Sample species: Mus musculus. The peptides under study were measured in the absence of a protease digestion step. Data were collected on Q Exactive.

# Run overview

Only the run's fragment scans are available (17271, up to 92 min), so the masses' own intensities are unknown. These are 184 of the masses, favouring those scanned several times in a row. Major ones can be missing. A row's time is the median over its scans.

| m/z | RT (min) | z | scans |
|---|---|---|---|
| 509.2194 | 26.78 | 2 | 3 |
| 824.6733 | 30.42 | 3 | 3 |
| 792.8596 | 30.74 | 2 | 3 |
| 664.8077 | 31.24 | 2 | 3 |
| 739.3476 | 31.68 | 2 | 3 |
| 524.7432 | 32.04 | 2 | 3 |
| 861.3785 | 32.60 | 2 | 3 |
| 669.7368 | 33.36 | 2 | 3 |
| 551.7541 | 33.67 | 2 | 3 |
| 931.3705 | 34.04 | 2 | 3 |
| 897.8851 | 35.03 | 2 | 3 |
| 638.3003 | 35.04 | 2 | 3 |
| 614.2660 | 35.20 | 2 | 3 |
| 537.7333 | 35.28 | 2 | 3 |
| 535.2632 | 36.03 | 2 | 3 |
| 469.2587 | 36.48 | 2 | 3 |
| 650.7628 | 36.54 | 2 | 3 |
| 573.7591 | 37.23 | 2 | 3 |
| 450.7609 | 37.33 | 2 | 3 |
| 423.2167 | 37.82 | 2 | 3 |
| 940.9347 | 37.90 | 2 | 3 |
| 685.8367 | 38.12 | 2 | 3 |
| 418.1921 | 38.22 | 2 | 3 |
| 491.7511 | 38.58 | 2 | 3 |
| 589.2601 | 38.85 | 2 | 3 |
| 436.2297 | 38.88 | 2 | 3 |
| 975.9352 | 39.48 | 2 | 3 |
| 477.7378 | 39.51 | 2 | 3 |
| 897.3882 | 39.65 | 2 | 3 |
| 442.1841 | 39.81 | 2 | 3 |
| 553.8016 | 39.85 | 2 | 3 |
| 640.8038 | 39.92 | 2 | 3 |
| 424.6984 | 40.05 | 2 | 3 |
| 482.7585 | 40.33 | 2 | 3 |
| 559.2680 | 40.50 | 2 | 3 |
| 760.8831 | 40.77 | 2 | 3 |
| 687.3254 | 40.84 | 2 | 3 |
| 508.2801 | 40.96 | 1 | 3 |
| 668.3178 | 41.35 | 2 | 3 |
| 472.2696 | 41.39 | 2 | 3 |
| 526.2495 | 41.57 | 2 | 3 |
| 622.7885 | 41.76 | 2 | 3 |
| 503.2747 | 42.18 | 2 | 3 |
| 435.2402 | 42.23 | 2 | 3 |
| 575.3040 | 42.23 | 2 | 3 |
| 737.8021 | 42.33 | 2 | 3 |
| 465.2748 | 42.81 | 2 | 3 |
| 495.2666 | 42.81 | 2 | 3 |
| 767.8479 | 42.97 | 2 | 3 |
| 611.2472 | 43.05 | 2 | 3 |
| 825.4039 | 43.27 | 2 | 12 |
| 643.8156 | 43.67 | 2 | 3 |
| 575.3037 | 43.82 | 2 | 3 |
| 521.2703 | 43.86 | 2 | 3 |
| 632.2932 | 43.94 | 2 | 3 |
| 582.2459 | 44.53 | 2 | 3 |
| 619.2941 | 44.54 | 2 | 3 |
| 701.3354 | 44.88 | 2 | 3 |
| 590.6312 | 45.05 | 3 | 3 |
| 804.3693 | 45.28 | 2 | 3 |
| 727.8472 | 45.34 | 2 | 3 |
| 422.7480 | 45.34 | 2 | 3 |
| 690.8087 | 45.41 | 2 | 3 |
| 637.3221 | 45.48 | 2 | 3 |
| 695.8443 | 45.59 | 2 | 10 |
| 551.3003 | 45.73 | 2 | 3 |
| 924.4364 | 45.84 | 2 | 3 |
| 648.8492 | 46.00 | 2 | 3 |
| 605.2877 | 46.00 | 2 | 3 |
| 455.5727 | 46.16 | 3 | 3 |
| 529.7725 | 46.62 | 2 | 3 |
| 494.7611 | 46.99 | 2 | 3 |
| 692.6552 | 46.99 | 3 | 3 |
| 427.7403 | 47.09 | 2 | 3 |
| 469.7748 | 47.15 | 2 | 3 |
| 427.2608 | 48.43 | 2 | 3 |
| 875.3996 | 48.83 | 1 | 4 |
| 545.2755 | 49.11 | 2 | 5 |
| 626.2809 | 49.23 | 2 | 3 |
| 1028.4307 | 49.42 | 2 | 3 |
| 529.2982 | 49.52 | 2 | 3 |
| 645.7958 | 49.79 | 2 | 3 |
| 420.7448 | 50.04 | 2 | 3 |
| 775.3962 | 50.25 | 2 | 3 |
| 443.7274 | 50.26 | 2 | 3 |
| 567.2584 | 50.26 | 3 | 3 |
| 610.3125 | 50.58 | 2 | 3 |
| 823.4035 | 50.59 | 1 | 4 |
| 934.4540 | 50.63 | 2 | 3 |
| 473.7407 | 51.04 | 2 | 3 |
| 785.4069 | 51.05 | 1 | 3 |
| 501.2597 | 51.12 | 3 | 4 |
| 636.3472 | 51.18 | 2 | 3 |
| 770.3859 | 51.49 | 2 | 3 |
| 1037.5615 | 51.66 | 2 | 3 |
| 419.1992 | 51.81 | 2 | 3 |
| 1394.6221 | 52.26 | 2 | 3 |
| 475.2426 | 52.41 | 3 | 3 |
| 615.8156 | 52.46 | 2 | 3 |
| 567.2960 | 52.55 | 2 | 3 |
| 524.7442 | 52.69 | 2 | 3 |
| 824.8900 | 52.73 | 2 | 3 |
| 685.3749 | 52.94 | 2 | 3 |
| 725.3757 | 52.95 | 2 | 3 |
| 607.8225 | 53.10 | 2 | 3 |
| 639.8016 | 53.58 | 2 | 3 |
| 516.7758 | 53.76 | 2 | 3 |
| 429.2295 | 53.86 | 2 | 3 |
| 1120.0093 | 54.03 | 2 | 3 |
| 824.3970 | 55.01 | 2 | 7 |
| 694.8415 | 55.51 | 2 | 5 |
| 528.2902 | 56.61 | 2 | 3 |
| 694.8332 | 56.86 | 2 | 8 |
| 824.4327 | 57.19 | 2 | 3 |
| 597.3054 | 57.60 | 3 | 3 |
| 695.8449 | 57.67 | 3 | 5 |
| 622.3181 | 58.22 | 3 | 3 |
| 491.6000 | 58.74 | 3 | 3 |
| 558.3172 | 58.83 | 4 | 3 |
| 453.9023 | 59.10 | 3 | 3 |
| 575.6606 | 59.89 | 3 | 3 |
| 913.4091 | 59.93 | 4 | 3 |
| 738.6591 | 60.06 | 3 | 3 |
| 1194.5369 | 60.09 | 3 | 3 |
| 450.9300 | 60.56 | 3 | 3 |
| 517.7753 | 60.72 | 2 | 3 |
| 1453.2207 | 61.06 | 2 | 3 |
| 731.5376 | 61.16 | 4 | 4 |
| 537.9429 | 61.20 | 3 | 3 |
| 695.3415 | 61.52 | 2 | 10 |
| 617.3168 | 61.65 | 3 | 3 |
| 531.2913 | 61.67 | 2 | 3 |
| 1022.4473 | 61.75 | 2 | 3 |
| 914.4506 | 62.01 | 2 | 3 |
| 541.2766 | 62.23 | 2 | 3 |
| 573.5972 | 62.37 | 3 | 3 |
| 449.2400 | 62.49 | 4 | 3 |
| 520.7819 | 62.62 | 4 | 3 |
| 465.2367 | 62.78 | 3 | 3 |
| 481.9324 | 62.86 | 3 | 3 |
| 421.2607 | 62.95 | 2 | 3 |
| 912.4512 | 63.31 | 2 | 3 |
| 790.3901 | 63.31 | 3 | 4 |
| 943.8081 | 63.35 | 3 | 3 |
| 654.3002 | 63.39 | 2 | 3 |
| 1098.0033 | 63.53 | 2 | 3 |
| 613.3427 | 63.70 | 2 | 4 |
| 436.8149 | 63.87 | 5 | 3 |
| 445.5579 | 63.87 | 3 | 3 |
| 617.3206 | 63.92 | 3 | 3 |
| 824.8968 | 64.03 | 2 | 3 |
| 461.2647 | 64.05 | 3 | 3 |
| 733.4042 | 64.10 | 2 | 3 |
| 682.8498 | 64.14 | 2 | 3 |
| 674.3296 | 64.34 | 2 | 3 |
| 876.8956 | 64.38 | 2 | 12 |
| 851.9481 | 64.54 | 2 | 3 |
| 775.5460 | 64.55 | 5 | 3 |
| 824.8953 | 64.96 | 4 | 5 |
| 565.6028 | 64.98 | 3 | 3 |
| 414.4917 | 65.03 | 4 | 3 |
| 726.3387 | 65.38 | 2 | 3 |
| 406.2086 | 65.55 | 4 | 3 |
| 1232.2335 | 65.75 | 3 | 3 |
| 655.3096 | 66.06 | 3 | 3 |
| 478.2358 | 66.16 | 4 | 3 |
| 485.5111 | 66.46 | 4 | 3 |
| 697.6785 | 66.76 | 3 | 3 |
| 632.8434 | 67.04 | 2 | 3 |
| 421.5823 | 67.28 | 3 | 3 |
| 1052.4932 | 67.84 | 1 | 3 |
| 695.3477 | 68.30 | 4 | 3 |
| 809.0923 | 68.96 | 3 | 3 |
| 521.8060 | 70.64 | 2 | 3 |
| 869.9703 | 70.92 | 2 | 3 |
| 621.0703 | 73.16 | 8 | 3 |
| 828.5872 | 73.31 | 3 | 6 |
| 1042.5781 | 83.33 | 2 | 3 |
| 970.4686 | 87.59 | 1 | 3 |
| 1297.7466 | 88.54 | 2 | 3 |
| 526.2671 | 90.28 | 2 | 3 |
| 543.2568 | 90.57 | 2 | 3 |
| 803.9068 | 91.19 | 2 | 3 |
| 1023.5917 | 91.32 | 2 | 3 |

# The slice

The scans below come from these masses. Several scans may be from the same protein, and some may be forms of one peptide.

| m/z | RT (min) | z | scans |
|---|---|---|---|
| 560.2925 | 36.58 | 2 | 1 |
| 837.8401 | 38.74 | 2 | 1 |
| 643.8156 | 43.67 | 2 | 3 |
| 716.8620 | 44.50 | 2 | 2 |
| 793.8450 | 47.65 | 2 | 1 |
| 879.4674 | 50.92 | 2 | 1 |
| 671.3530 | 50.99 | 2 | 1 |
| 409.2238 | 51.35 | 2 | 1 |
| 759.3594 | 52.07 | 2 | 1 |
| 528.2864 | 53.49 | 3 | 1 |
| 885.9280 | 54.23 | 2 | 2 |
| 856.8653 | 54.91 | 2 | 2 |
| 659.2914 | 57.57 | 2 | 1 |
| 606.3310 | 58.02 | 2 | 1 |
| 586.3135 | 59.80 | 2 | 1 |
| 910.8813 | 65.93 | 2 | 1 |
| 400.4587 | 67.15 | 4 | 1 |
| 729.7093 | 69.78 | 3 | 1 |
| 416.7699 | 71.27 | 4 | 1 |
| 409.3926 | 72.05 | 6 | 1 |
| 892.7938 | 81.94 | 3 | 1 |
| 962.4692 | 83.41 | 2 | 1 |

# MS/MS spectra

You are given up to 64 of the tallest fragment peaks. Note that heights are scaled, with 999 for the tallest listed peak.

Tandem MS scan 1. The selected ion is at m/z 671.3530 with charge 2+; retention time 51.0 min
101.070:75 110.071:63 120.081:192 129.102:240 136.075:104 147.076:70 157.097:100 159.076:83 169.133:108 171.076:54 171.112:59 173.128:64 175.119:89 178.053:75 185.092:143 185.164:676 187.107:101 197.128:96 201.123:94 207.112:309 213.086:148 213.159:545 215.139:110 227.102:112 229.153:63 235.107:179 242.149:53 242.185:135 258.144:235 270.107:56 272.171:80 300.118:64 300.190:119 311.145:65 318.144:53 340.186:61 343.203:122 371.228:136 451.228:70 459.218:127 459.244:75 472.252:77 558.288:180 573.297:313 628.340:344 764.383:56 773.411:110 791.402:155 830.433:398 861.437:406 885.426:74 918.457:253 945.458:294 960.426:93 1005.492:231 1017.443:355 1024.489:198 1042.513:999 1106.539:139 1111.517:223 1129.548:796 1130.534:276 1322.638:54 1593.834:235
Top candidate: LVSPDGTVTEAPR (prob. 0.99)
Source protein: Putative adenosylhomocysteinase 3 (Ahcyl2, Q68FL4)
Assigned peaks: 157.097 = internal SP-CO | 159.076 = internal GT | 173.128 = internal TV-CO | 175.119 = y1 | 185.092 = internal SP | 185.164 = a2 | 187.107 = internal VS | 201.123 = internal TV | 213.086 = internal PD | 213.159 = b2 | 258.144 = internal GTV | 270.107 = internal PDG | 272.171 = y2 | 300.118 = internal SPD | 300.190 = b3 | 343.203 = y3 | 472.252 = y4 | 573.297 = y5 | 773.411 = y7 | 830.433 = y8 | 945.458 = y9 | 1024.489 = y10-H2O | 1042.513 = y10 | 1129.548 = y11

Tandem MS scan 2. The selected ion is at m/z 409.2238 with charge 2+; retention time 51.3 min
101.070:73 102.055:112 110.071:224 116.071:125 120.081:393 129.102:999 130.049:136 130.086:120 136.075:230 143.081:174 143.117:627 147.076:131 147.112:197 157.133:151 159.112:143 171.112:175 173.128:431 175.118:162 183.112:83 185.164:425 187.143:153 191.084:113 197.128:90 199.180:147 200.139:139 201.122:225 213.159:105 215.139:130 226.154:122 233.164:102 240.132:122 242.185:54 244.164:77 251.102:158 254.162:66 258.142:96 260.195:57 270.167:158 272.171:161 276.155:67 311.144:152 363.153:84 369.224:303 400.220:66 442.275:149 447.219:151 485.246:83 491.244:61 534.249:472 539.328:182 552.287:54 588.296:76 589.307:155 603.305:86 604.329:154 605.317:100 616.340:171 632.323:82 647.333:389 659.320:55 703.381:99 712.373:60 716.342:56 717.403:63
Top candidate: none found

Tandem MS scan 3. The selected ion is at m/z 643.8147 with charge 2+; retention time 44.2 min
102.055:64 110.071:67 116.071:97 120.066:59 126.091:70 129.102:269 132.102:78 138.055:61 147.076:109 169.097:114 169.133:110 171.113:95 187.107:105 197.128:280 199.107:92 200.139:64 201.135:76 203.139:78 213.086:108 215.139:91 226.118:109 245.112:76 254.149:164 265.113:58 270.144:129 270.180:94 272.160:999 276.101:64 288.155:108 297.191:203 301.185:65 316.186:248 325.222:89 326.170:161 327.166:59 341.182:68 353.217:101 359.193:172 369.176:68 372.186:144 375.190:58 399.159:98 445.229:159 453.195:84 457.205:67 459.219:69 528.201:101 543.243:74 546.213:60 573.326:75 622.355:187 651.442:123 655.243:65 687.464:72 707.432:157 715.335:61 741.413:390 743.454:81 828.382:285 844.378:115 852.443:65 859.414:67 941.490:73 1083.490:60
Top candidate: SGGGSAEPAKPDIT (prob. 0.90)
Source protein: Coiled-coil-helix-coiled-coil-helix domain-containing protein 2 (Chchd2, Q9D1L0)
Assigned peaks: 102.055 = y1-H2O | 120.066 = y1 | 215.139 = y2-H2O | 399.159 = b6-H2O | 445.229 = y4 | 528.201 = b7-H2O | 546.213 = b7 | 573.326 = y5 | 741.413 = y7 | 852.443 = y8-H2O | 941.490 = y9

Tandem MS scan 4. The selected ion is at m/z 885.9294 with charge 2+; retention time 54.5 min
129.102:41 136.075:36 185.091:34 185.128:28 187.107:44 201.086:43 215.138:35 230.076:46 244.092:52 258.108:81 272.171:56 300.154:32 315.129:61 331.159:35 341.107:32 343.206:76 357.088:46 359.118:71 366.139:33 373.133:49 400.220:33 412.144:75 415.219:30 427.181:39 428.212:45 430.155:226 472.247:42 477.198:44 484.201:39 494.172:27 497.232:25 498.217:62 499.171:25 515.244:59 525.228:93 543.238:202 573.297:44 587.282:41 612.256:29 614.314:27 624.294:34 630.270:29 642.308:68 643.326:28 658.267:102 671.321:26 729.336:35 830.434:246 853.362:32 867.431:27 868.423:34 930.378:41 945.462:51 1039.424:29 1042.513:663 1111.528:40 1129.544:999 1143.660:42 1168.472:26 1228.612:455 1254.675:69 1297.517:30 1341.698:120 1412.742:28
Against scan 1, this peptide measures about 429.15 Da heavier. The peaks in common include that scan's y2, y3, y4, y5, y8, y9, y10 and y11. Shifted by that mass: scan 1's b2 to 642.308 (b7 here), b3 to 729.336 (b8 here).
Top candidate: DGGEALVSPDGTVTEAPR (prob. 0.99)
Source protein: Putative adenosylhomocysteinase 3 (Ahcyl2, Q68FL4)
Assigned peaks: 185.091 = internal SP | 185.128 = internal AL | 187.107 = internal VS | 201.086 = internal EA | 230.076 = b3 | 244.092 = internal GGE | 258.108 = internal GEA | 272.171 = y2 | 315.129 = internal GGEA | 341.107 = b4-H2O | 343.206 = y3 | 359.118 = b4 | 412.144 = b5-H2O | 430.155 = b5 | 472.247 = y4 | 515.244 = a6 | 525.228 = b6-H2O | 543.238 = b6 | 573.297 = y5 | 614.314 = a7 | 624.294 = b7-H2O | 642.308 = b7 | 729.336 = b8 | 830.434 = y8 | 945.462 = y9 | 1042.513 = y10 | 1111.528 = y11-H2O | 1129.544 = y11 | 1228.612 = y12 | 1341.698 = y13 | 1412.742 = y14

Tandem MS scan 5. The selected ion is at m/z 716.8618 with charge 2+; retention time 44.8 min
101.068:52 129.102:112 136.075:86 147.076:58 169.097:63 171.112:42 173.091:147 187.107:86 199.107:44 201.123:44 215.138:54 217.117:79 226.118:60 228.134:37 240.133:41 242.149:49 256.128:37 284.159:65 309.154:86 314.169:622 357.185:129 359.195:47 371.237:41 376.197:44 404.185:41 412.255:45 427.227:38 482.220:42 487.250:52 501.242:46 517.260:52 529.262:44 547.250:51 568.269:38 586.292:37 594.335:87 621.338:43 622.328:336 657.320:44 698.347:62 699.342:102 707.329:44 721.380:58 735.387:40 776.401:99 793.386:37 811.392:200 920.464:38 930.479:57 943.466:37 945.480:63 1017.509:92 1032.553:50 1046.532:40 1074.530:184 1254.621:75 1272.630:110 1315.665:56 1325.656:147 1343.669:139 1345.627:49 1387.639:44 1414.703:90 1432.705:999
Top candidate: AERPPAPGPGSGPTAA (prob. 0.99)
Source protein: Putative adenosylhomocysteinase 3 (Ahcyl2, Q68FL4)
Assigned peaks: 173.091 = a2 | 226.118 = internal APG | 256.128 = internal GPT | 309.154 = internal PGPG | 357.185 = b3 | 359.195 = y4 | 586.292 = b13²⁺ | 594.335 = a6 | 622.328 = b6 | 657.320 = y8 | 776.401 = b8 | 793.386 = y10-H2O | 811.392 = y10 | 930.479 = b10 | 1017.509 = b11 | 1046.532 = a12 | 1074.530 = b12 | 1254.621 = b14-H2O | 1272.630 = b14 | 1315.665 = a15 | 1325.656 = b15-H2O | 1343.669 = b15 | 1432.705 = parent

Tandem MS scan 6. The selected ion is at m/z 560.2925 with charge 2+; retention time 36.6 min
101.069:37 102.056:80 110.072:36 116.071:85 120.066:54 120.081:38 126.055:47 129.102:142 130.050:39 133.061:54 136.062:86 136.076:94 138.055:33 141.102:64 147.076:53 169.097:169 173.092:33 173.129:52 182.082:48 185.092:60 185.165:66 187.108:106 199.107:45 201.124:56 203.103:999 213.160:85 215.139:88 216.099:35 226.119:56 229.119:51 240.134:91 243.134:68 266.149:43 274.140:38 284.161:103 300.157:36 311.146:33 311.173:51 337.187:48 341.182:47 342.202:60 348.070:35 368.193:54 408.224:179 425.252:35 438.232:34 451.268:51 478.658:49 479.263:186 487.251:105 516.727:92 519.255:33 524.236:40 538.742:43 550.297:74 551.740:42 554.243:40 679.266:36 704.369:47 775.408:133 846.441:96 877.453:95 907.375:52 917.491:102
Top candidate: APAAQPPAAAAPS (prob. 0.99)
Source protein: Coiled-coil-helix-coiled-coil-helix domain-containing protein 2 (Chchd2, Q9D1L0)
Assigned peaks: 141.102 = a2 | 169.097 = b2 | 185.092 = y2-H2O | 203.103 = y2 | 240.134 = b3 | 266.149 = internal PPA | 274.140 = y3 | 311.173 = b4 | 337.187 = internal PPAA | 368.193 = internal PAAQ | 408.224 = internal PPAAA | 479.263 = internal PPAAAA | 487.251 = y6 | 519.255 = b6-NH3 | 704.369 = b8 | 775.408 = b9 | 846.441 = b10 | 917.491 = b11

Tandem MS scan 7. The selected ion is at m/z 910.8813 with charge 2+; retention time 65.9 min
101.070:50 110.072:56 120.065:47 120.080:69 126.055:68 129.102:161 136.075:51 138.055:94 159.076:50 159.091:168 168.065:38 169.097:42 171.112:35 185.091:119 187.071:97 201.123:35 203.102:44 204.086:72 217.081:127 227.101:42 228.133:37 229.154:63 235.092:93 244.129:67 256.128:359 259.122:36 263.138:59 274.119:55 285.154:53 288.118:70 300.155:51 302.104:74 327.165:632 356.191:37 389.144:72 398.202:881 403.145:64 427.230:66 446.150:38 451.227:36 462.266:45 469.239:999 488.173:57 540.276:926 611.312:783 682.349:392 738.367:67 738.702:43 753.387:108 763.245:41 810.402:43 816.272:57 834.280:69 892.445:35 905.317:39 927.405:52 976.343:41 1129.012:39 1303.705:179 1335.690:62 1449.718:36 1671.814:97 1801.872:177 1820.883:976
Top candidate: [Acetyl]-AAAAAAAAAAGDSDSWDADT (prob. 0.99)
Source protein: Eukaryotic translation initiation factor 3 subunit J-A (Eif3j1, Q3UGC7) (or a close relative)
Assigned peaks: 120.065 = y1 | 159.076 = internal DA-CO | 159.091 = immonium W | 185.091 = b2 | 187.071 = internal DA | 217.081 = y2-H2O | 228.133 = a3 | 235.092 = y2 | 256.128 = b3 | 274.119 = internal SW | 285.154 = internal AAAA | 288.118 = y3-H2O | 327.165 = b4 | 389.144 = internal DSW | 398.202 = b5 | 403.145 = y4-H2O | 451.227 = b6-H2O | 469.239 = b6 | 488.173 = internal WDAD | 540.276 = b7 | 611.312 = b8 | 682.349 = b9 | 753.387 = b10 | 810.402 = b11

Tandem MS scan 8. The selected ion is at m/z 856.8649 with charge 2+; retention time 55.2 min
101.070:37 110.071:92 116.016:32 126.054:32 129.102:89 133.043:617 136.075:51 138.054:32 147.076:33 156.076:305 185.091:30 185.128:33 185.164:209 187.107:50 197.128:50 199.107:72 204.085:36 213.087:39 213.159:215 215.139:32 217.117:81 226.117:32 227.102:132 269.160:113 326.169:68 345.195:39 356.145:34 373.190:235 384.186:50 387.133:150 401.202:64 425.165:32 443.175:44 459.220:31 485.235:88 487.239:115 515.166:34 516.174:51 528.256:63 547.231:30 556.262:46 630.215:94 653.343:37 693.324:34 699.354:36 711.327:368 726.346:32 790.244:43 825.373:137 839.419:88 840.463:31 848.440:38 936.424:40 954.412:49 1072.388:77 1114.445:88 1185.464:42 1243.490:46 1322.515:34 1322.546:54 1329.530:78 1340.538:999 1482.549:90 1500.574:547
Top candidate: VLC[Carbamidomethyl]PEC[Carbamidomethyl]ENPETDLH (prob. 0.99)
Source protein: Eukaryotic translation initiation factor 5 (Eif5, P59325)
Assigned peaks: 110.071 = immonium H | 133.043 = immonium C(cam) | 156.076 = y1 | 185.164 = a2 | 199.107 = internal PE-CO | 213.159 = b2 | 227.102 = internal PE | 269.160 = y2 | 345.195 = a3 | 373.190 = b3 | 384.186 = y3 | 387.133 = internal C[Carbamidomethyl]PE | 443.175 = internal PETD | 485.235 = y4 | 516.174 = internal PEC[Carbamidomethyl]E | 556.262 = internal PETDL | 630.215 = internal PEC[Carbamidomethyl]EN | 693.324 = y6-H2O | 711.327 = y6 | 825.373 = y7 | 954.412 = y8 | 1114.445 = y9 | 1243.490 = y10 | 1329.530 = b11 | 1340.538 = y11 | 1482.549 = y12-H2O | 1500.574 = y12

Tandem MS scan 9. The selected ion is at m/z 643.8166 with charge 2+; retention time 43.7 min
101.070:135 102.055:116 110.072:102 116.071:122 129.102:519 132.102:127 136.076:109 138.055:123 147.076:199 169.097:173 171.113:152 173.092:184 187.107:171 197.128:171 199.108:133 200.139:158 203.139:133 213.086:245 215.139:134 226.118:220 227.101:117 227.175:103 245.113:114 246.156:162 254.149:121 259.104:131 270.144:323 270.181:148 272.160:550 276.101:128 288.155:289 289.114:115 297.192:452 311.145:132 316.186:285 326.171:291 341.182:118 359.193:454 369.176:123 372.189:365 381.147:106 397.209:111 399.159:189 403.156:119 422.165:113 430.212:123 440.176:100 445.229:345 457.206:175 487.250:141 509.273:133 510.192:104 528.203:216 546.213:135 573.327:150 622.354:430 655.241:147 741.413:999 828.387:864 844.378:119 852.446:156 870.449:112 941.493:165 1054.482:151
The same precursor as scan 3. The peaks in common include that scan's b7, y4, y5, y7 and y9.
Top candidate: SGGGSAEPAKPDIT (prob. 0.99)
Source protein: Coiled-coil-helix-coiled-coil-helix domain-containing protein 2 (Chchd2, Q9D1L0)
Assigned peaks: 102.055 = y1-H2O | 215.139 = y2-H2O | 259.104 = b4 | 297.192 = internal PAK | 326.171 = internal PDI | 341.182 = internal KPD | 369.176 = internal AEPA | 399.159 = b6-H2O | 445.229 = y4 | 509.273 = internal PAKPD | 528.203 = b7-H2O | 546.213 = b7 | 573.327 = y5 | 622.354 = internal PAKPDI | 741.413 = y7 | 852.446 = y8-H2O | 870.449 = y8 | 941.493 = y9 | 1054.482 = b12

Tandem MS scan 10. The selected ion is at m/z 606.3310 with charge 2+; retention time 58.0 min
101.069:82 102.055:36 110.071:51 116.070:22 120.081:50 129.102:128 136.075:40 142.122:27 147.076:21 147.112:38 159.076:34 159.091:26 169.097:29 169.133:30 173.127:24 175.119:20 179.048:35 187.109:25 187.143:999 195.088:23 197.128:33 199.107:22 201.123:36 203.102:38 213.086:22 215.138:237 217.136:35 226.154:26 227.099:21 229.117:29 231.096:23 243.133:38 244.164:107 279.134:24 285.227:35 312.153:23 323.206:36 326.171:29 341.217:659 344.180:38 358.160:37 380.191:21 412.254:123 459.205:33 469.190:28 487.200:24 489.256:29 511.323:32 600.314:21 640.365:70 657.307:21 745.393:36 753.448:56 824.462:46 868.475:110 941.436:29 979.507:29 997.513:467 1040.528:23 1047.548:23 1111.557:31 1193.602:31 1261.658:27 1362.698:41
Top candidate: TIEDIEVAPPK (prob. 0.99)
Source protein: Alcohol dehydrogenase 1 (Adh1, P00329)
Assigned peaks: 102.055 = immonium E | 129.102 = y1-H2O | 147.112 = y1 | 169.097 = internal AP | 187.143 = a2 | 197.128 = b2-H2O | 201.123 = internal DI-CO | 215.138 = b2 | 226.154 = y2-H2O | 229.117 = internal DI | 243.133 = internal IE | 244.164 = y2 | 323.206 = y3-H2O | 326.171 = b3-H2O | 341.217 = y3 | 344.180 = b3 | 358.160 = internal IED | 412.254 = y4 | 459.205 = b4 | 487.200 = internal EDIE | 511.323 = y5 | 640.365 = y6 | 753.448 = y7 | 868.475 = y8 | 979.507 = y9-H2O | 997.513 = y9

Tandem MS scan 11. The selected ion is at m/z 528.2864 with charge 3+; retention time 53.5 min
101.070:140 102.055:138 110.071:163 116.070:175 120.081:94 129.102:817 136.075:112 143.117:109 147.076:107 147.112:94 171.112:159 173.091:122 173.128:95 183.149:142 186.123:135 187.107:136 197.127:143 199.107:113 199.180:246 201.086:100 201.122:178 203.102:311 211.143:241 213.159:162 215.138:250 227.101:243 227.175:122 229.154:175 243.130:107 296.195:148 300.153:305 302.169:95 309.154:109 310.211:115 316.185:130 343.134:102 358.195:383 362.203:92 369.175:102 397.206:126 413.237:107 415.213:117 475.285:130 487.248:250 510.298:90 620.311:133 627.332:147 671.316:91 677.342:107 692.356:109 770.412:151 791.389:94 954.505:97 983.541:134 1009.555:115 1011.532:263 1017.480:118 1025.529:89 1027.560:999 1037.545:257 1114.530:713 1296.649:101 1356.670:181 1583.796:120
Top candidate: ILKNPPENSDIGTGK (prob. 0.99)
Source protein: Eukaryotic translation initiation factor 5 (Eif5, P59325)
Assigned peaks: 102.055 = immonium E | 129.102 = y1-H2O | 147.112 = y1 | 173.091 = y4-NH3²⁺ | 186.123 = y2-H2O | 187.107 = y2-NH3 | 199.180 = a2 | 227.175 = b2 | 362.203 = y4 | 475.285 = y5 | 677.342 = y7 | 791.389 = y8 | 1017.480 = y10 | 1114.530 = y11 | 1356.670 = y13

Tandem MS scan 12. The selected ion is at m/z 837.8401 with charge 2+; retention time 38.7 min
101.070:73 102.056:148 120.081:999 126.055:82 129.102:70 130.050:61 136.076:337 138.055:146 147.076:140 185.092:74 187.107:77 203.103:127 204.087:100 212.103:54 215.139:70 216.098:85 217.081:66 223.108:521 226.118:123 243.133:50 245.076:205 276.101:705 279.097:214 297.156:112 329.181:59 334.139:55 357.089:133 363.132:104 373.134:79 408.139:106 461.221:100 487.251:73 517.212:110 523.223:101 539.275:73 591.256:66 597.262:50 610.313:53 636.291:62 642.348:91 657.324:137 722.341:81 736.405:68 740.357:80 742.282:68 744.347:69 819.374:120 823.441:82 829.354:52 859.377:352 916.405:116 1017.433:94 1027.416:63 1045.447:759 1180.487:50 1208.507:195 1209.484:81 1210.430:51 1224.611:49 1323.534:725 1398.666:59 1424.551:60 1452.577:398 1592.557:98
Top candidate: IEREESDGEYDEFG (prob. 0.99)
Source protein: Zinc finger Ran-binding domain-containing protein 2 (Zranb2, Q9R020)
Assigned peaks: 102.056 = immonium E | 120.081 = immonium F | 136.076 = immonium Y | 215.139 = a2 | 217.081 = internal ES | 223.108 = y2 | 243.133 = b2 | 245.076 = internal DE | 279.097 = internal YD | 334.139 = y3-H2O | 408.139 = internal EYD | 523.223 = b9²⁺ | 657.324 = b5 | 744.347 = b6 | 859.377 = b7 | 916.405 = b8 | 1027.416 = b9-H2O | 1045.447 = b9 | 1208.507 = b10 | 1323.534 = b11 | 1452.577 = b12

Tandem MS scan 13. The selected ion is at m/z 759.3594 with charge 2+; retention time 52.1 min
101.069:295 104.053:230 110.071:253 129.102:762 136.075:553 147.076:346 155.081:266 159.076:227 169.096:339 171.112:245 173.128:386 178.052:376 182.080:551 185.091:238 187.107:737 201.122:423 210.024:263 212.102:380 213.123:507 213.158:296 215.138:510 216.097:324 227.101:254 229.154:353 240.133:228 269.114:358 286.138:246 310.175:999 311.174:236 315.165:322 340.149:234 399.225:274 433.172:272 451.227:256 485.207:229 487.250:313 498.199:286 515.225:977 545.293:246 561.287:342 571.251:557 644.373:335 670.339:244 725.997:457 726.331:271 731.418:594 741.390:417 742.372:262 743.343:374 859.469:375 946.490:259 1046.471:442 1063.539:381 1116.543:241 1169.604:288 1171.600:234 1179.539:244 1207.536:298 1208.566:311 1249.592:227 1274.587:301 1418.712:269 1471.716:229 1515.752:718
Top candidate: SLSRSISQSSTDSY (prob. 0.99)
Source protein: Putative adenosylhomocysteinase 3 (Ahcyl2, Q68FL4) (or a close relative)
Assigned peaks: 136.075 = immonium Y | 173.128 = a2 | 182.080 = y1 | 201.122 = b2 | 269.114 = y2 | 644.373 = b6 | 731.418 = b7 | 859.469 = b8 | 946.490 = b9 | 1116.543 = b11-H2O | 1249.592 = b12

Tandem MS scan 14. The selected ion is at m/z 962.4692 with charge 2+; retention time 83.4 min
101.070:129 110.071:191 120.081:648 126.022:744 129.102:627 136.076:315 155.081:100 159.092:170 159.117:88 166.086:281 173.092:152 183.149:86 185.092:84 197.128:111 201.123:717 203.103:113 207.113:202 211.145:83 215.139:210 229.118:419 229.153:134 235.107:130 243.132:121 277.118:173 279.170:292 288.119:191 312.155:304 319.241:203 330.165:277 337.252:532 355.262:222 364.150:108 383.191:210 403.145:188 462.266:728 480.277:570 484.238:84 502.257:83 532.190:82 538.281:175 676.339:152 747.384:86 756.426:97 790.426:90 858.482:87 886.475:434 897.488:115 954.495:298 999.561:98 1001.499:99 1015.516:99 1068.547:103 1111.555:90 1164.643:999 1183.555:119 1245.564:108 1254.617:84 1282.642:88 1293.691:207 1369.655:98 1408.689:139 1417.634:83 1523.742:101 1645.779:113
Top candidate: DITADDEPLGRVSFELF (prob. 0.99)
Source protein: Peptidyl-prolyl cis-trans isomerase A (Ppia, P17742)
Assigned peaks: 120.081 = immonium F | 166.086 = y1 | 201.123 = a2 | 229.118 = b2 | 279.170 = y2 | 288.119 = internal TAD | 312.155 = b3-H2O | 330.165 = b3 | 364.150 = internal SFE | 383.191 = b4-H2O | 403.145 = internal TADD | 676.339 = b13-H2O²⁺ | 897.488 = y7 | 954.495 = y8 | 1164.643 = y10 | 1183.555 = b11 | 1282.642 = b12 | 1293.691 = y11 | 1369.655 = b13 | 1408.689 = y12 | 1523.742 = y13 | 1645.779 = b15

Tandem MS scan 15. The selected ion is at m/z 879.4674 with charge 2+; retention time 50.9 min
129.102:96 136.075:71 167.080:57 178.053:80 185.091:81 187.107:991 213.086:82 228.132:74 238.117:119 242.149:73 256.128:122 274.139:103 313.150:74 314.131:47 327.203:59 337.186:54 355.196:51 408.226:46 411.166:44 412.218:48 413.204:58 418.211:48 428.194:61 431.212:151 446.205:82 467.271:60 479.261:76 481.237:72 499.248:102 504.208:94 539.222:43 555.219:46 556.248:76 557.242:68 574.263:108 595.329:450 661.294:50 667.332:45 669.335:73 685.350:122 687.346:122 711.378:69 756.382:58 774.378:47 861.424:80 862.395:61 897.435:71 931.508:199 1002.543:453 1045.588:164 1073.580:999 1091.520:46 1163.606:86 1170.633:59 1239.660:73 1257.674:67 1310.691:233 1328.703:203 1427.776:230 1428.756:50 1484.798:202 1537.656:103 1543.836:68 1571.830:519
Top candidate: RAPAAQPPAAAAPSAVGSPA (prob. 0.99)
Source protein: Coiled-coil-helix-coiled-coil-helix domain-containing protein 2 (Chchd2, Q9D1L0)
Assigned peaks: 167.080 = internal PS-H2O | 185.091 = internal PS | 187.107 = y2 | 228.132 = internal AVG | 256.128 = y3-H2O | 274.139 = y3 | 313.150 = y4-H2O | 337.186 = internal PPAA | 355.196 = internal PSAV | 408.226 = internal PPAAA | 412.218 = y5-H2O | 467.271 = b5 | 479.261 = internal PPAAAA | 499.248 = internal PSAVGS | 595.329 = b6 | 685.350 = y8 | 756.382 = y9 | 931.508 = b10 | 1002.543 = b11 | 1045.588 = a12 | 1073.580 = b12 | 1163.606 = y14 | 1170.633 = b13 | 1239.660 = b14-H2O | 1257.674 = b14 | 1310.691 = b15-H2O | 1328.703 = b15 | 1427.776 = b16 | 1484.798 = b17 | 1543.836 = a18 | 1571.830 = b18

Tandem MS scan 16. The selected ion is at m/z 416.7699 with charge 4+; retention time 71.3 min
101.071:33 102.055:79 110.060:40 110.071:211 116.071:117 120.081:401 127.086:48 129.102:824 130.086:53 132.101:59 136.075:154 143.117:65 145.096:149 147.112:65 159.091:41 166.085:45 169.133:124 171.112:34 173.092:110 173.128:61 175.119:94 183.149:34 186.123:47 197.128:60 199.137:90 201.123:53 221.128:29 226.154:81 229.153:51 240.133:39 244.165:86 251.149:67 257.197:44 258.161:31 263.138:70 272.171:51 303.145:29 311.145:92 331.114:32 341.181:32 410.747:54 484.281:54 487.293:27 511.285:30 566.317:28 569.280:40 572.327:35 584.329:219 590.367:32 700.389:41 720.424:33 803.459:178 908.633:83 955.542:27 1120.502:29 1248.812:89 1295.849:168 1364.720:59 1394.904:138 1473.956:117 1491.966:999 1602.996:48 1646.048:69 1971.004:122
Top candidate: ATPVKKAKKKPAATPK (prob. 0.99)
Source protein: Histone H1.0 (H1-0, P10922)
Assigned peaks: 129.102 = y1-H2O | 130.086 = y1-NH3 | 145.096 = a2 | 147.112 = y1 | 173.092 = b2 | 226.154 = y2-H2O | 240.133 = internal PAA | 244.165 = y2 | 341.181 = internal PAAT | 1248.812 = b12 | 1295.849 = y12 | 1394.904 = y13 | 1473.956 = y14-H2O | 1491.966 = y14

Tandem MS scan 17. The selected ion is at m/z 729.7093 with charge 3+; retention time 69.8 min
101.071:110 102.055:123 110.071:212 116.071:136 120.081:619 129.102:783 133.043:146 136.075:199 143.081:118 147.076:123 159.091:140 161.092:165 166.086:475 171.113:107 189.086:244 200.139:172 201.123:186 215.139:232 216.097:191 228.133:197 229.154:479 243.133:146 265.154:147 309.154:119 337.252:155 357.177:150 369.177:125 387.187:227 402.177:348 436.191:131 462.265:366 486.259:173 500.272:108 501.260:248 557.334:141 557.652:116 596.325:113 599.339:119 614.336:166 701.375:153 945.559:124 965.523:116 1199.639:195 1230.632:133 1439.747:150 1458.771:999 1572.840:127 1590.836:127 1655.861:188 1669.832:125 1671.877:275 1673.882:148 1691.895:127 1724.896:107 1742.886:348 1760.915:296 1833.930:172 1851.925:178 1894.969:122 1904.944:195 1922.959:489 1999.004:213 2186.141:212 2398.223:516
Top candidate: STGYGSAVKVAKVTPGSTC[Carbamidomethyl]AVF (prob. 0.90)
Source protein: Alcohol dehydrogenase 1 (Adh1, P00329)
Assigned peaks: 120.081 = immonium F | 133.043 = immonium C(cam) | 136.075 = immonium Y | 161.092 = a2 | 166.086 = y1 | 189.086 = b2 | 216.097 = internal GSA | 265.154 = y2 | 1572.840 = b17-H2O | 1590.836 = b17 | 1673.882 = b18-H2O | 1691.895 = b18 | 1851.925 = b19 | 1894.969 = a20 | 1904.944 = b20-H2O | 1922.959 = b20

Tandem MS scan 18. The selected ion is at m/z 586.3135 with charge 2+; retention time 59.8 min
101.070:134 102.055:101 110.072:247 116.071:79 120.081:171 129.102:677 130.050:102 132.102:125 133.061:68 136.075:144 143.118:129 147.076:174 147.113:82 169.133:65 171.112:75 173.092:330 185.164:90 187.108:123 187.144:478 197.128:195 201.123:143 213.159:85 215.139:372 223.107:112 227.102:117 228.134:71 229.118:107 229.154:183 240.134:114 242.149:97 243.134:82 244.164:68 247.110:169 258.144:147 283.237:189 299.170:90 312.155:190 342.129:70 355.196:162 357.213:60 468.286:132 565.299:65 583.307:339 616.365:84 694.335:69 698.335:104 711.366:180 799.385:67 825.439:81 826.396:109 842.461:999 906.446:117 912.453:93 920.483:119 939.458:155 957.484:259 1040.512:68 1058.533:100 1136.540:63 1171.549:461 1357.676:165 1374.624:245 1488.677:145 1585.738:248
Top candidate: ITDPEKLDQI (prob. 0.99)
Source protein: T-complex protein 1 subunit alpha (Tcp1, P11983)
Assigned peaks: 101.070 = immonium Q | 102.055 = immonium E | 132.102 = y1 | 187.144 = a2 | 197.128 = b2-H2O | 215.139 = b2 | 242.149 = y2-H2O | 243.134 = y2-NH3 | 312.155 = b3-H2O | 342.129 = internal DPE | 355.196 = internal PEK | 357.213 = internal KLD | 583.307 = internal PEKLD | 616.365 = y5 | 711.366 = internal PEKLDQ | 825.439 = y7-NH3 | 842.461 = y7 | 957.484 = y8 | 1040.512 = b9 | 1058.533 = y9

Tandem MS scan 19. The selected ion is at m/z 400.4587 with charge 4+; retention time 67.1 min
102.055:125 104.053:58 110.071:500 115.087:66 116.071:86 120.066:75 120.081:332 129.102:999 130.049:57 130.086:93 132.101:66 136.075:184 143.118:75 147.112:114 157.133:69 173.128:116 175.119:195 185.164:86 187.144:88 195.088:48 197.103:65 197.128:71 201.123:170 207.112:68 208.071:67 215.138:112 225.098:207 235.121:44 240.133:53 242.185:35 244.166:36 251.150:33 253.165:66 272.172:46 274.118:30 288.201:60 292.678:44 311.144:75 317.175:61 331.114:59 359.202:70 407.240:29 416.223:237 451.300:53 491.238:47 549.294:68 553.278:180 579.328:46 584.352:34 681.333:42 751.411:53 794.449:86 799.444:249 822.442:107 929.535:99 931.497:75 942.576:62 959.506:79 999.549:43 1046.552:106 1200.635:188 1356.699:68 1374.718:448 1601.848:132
Top candidate: SHPREPTLGAHGPSR (prob. 0.90)
Source protein: Ribonucleoprotein PTB-binding 1 (Raver1, Q9CW46)
Assigned peaks: 102.055 = immonium E | 110.071 = immonium H | 175.119 = y1 | 197.103 = a2 | 225.098 = b2 | 359.202 = y3 | 416.223 = y4 | 553.278 = y5 | 681.333 = y7 | 1356.699 = y13-H2O | 1374.718 = y13

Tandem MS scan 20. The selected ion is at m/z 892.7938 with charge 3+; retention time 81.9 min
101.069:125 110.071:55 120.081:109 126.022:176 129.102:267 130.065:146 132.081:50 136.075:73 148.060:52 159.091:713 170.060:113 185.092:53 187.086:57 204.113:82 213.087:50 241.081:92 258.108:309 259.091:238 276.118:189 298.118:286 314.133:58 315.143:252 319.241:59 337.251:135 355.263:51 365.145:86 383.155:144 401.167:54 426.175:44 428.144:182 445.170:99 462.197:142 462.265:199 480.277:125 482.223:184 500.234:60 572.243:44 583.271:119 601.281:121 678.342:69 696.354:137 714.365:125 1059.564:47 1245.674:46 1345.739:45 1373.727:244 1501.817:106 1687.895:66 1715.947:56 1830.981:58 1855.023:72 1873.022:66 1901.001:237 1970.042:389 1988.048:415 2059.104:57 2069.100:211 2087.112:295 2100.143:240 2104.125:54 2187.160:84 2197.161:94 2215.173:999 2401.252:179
Top candidate: DPTSVTLKPMEIRTFLASVQWQE (prob. 0.99)
Source protein: Lysosomal alpha-mannosidase (Man2b1, O09159)
Assigned peaks: 120.081 = immonium F | 148.060 = y1 | 159.091 = immonium W | 185.092 = a2 | 213.087 = b2 | 258.108 = y2-H2O | 259.091 = y2-NH3 | 276.118 = y2 | 314.133 = b3 | 315.143 = internal QW | 383.155 = b4-H2O | 401.167 = b4 | 445.170 = y3-NH3 | 462.197 = y3 | 482.223 = b5-H2O | 500.234 = b5 | 572.243 = y4-H2O | 583.271 = b6-H2O | 601.281 = b6 | 696.354 = b7-H2O | 714.365 = b7 | 1873.022 = a17 | 1901.001 = b17 | 1970.042 = b18-H2O | 1988.048 = b18 | 2069.100 = b19-H2O | 2087.112 = b19 | 2197.161 = b20-H2O | 2215.173 = b20 | 2401.252 = b21

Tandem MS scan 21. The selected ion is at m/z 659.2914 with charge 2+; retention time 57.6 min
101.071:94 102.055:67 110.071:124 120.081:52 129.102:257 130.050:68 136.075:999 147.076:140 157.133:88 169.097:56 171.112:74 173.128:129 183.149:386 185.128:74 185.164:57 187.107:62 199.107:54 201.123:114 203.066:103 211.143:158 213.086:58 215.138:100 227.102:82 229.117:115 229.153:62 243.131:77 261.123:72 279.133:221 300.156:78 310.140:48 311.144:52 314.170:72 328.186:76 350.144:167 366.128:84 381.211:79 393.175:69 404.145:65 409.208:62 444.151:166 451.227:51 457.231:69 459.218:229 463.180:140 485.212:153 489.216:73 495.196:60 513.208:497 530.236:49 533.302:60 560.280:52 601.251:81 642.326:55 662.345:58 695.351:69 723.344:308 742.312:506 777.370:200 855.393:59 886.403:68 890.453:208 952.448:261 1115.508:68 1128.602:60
Top candidate: SDYPIPDHYPN (prob. 0.95)
Source protein: Flavin-containing monooxygenase 5 (Fmo5, P97872)
Assigned peaks: 110.071 = immonium H | 136.075 = immonium Y | 203.066 = b2 | 213.086 = y2-NH3 | 350.144 = internal PDH | 366.128 = b3 | 393.175 = y3 | 463.180 = b4 | 513.208 = y4-NH3 | 530.236 = y4 | 560.280 = internal PIPDH | 723.344 = internal PIPDHY | 742.312 = y6 | 855.393 = y7 | 952.448 = y8 | 1115.508 = y9

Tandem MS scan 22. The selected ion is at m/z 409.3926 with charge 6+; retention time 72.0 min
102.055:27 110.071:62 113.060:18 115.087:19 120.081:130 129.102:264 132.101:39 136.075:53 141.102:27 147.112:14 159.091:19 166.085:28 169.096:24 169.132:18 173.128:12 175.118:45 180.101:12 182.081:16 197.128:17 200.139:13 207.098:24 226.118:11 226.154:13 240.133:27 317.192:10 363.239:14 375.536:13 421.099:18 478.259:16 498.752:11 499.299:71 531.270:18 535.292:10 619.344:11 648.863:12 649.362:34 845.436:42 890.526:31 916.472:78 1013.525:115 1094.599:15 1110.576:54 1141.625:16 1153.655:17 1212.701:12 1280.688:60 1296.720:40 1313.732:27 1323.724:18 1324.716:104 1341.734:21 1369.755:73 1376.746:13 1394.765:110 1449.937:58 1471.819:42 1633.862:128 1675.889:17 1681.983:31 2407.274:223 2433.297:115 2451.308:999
Top candidate: PRGSRSRTSRVTPPASRAPQMR (prob. 0.90)
Source protein: Coiled-coil-helix-coiled-coil-helix domain-containing protein 2 (Chchd2, Q9D1L0)
Assigned peaks: 175.118 = y1 | 498.752 = y9-NH3²⁺ | 531.270 = y4 | 845.436 = y7 | 916.472 = y8 | 1013.525 = y9 | 1110.576 = y10 | 1141.625 = b10 | 1323.724 = b12-H2O | 1324.716 = b12-NH3 | 1341.734 = b12 | 1675.889 = b16-H2O | 2451.308 = parent

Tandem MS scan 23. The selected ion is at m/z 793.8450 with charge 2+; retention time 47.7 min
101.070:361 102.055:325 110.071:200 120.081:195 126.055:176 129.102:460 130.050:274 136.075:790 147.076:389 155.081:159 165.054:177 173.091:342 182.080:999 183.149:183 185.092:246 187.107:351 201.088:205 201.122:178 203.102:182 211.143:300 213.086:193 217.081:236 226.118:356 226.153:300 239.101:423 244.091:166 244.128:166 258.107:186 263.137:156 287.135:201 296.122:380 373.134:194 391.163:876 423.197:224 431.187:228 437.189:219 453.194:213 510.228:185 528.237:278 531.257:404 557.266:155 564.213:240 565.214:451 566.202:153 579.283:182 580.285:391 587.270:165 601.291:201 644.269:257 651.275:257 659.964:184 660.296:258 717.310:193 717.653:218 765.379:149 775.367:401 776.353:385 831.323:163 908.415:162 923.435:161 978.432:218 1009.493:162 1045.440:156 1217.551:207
Top candidate: TASSGAALTDAESEGGY (prob. 0.90)
Source protein: Regulator of microtubule dynamics protein 3 (Rmdn3, Q3UJU9)
Assigned peaks: 102.055 = immonium E | 136.075 = immonium Y | 155.081 = b2-H2O | 173.091 = b2 | 182.080 = y1 | 239.101 = y2 | 296.122 = y3 | 528.237 = b7-H2O

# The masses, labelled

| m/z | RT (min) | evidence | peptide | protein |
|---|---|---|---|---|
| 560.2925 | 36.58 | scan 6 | APAAQPPAAAAPS | Chchd2 |
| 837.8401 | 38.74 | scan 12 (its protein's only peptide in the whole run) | IEREESDGEYDEFG | Zranb2 (rests on one peptide) |
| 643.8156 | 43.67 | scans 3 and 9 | SGGGSAEPAKPDIT | Chchd2 |
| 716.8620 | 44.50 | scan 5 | AERPPAPGPGSGPTAA | Ahcyl2 |
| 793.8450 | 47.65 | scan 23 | TASSGAALTDAESEGGY | Rmdn3 |
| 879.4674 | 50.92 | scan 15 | RAPAAQPPAAAAPSAVGSPA | Chchd2 |
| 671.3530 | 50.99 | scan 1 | LVSPDGTVTEAPR | Ahcyl2 |
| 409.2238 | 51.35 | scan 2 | no label | - |
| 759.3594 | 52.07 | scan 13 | SLSRSISQSSTDSY | Ahcyl2 (or a close relative) |
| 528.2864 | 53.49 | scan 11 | ILKNPPENSDIGTGK | Eif5 |
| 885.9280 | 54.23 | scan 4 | DGGEALVSPDGTVTEAPR | Ahcyl2 |
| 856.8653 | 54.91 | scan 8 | VLC[Carbamidomethyl]PEC[Carbamidomethyl]ENPETDLH | Eif5 |
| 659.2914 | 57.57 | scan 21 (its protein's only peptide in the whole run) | SDYPIPDHYPN | Fmo5 (rests on one peptide) |
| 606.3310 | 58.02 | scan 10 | TIEDIEVAPPK | Adh1 |
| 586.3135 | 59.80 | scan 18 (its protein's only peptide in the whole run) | ITDPEKLDQI | Tcp1 (rests on one peptide) |
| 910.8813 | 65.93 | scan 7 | [Acetyl]-AAAAAAAAAAGDSDSWDADT | Eif3j1 (or a close relative) |
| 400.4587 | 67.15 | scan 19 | SHPREPTLGAHGPSR | Raver1 |
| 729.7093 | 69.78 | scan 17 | STGYGSAVKVAKVTPGSTC[Carbamidomethyl]AVF | Adh1 |
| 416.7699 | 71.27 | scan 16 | ATPVKKAKKKPAATPK | H1-0 |
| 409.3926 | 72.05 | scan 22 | PRGSRSRTSRVTPPASRAPQMR | Chchd2 |
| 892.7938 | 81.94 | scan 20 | DPTSVTLKPMEIRTFLASVQWQE | Man2b1 |
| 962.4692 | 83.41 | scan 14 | DITADDEPLGRVSFELF | Ppia |

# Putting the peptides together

- Scans 1, 4, 5 and 13: 4 peptides of Putative adenosylhomocysteinase 3 (Ahcyl2, Q68FL4). These scans cover residues 59-74, 102-119 and 145-158 of its 613 residues. 1 of the peptides could also come from a close relative.
- Scans 3, 6, 9, 15 and 22: 4 peptides of Coiled-coil-helix-coiled-coil-helix domain-containing protein 2 (Chchd2, Q9D1L0). These scans cover residues 2-23, 28-47 and 85-98 of its 153 residues.
- Scans 8 and 11: 2 peptides of Eukaryotic translation initiation factor 5 (Eif5, P59325). These scans cover residues 97-110 and 141-155 of its 429 residues.
- Scans 10 and 17: 2 peptides of Alcohol dehydrogenase 1 (Adh1, P00329). These scans cover residues 23-33 and 178-199 of its 375 residues.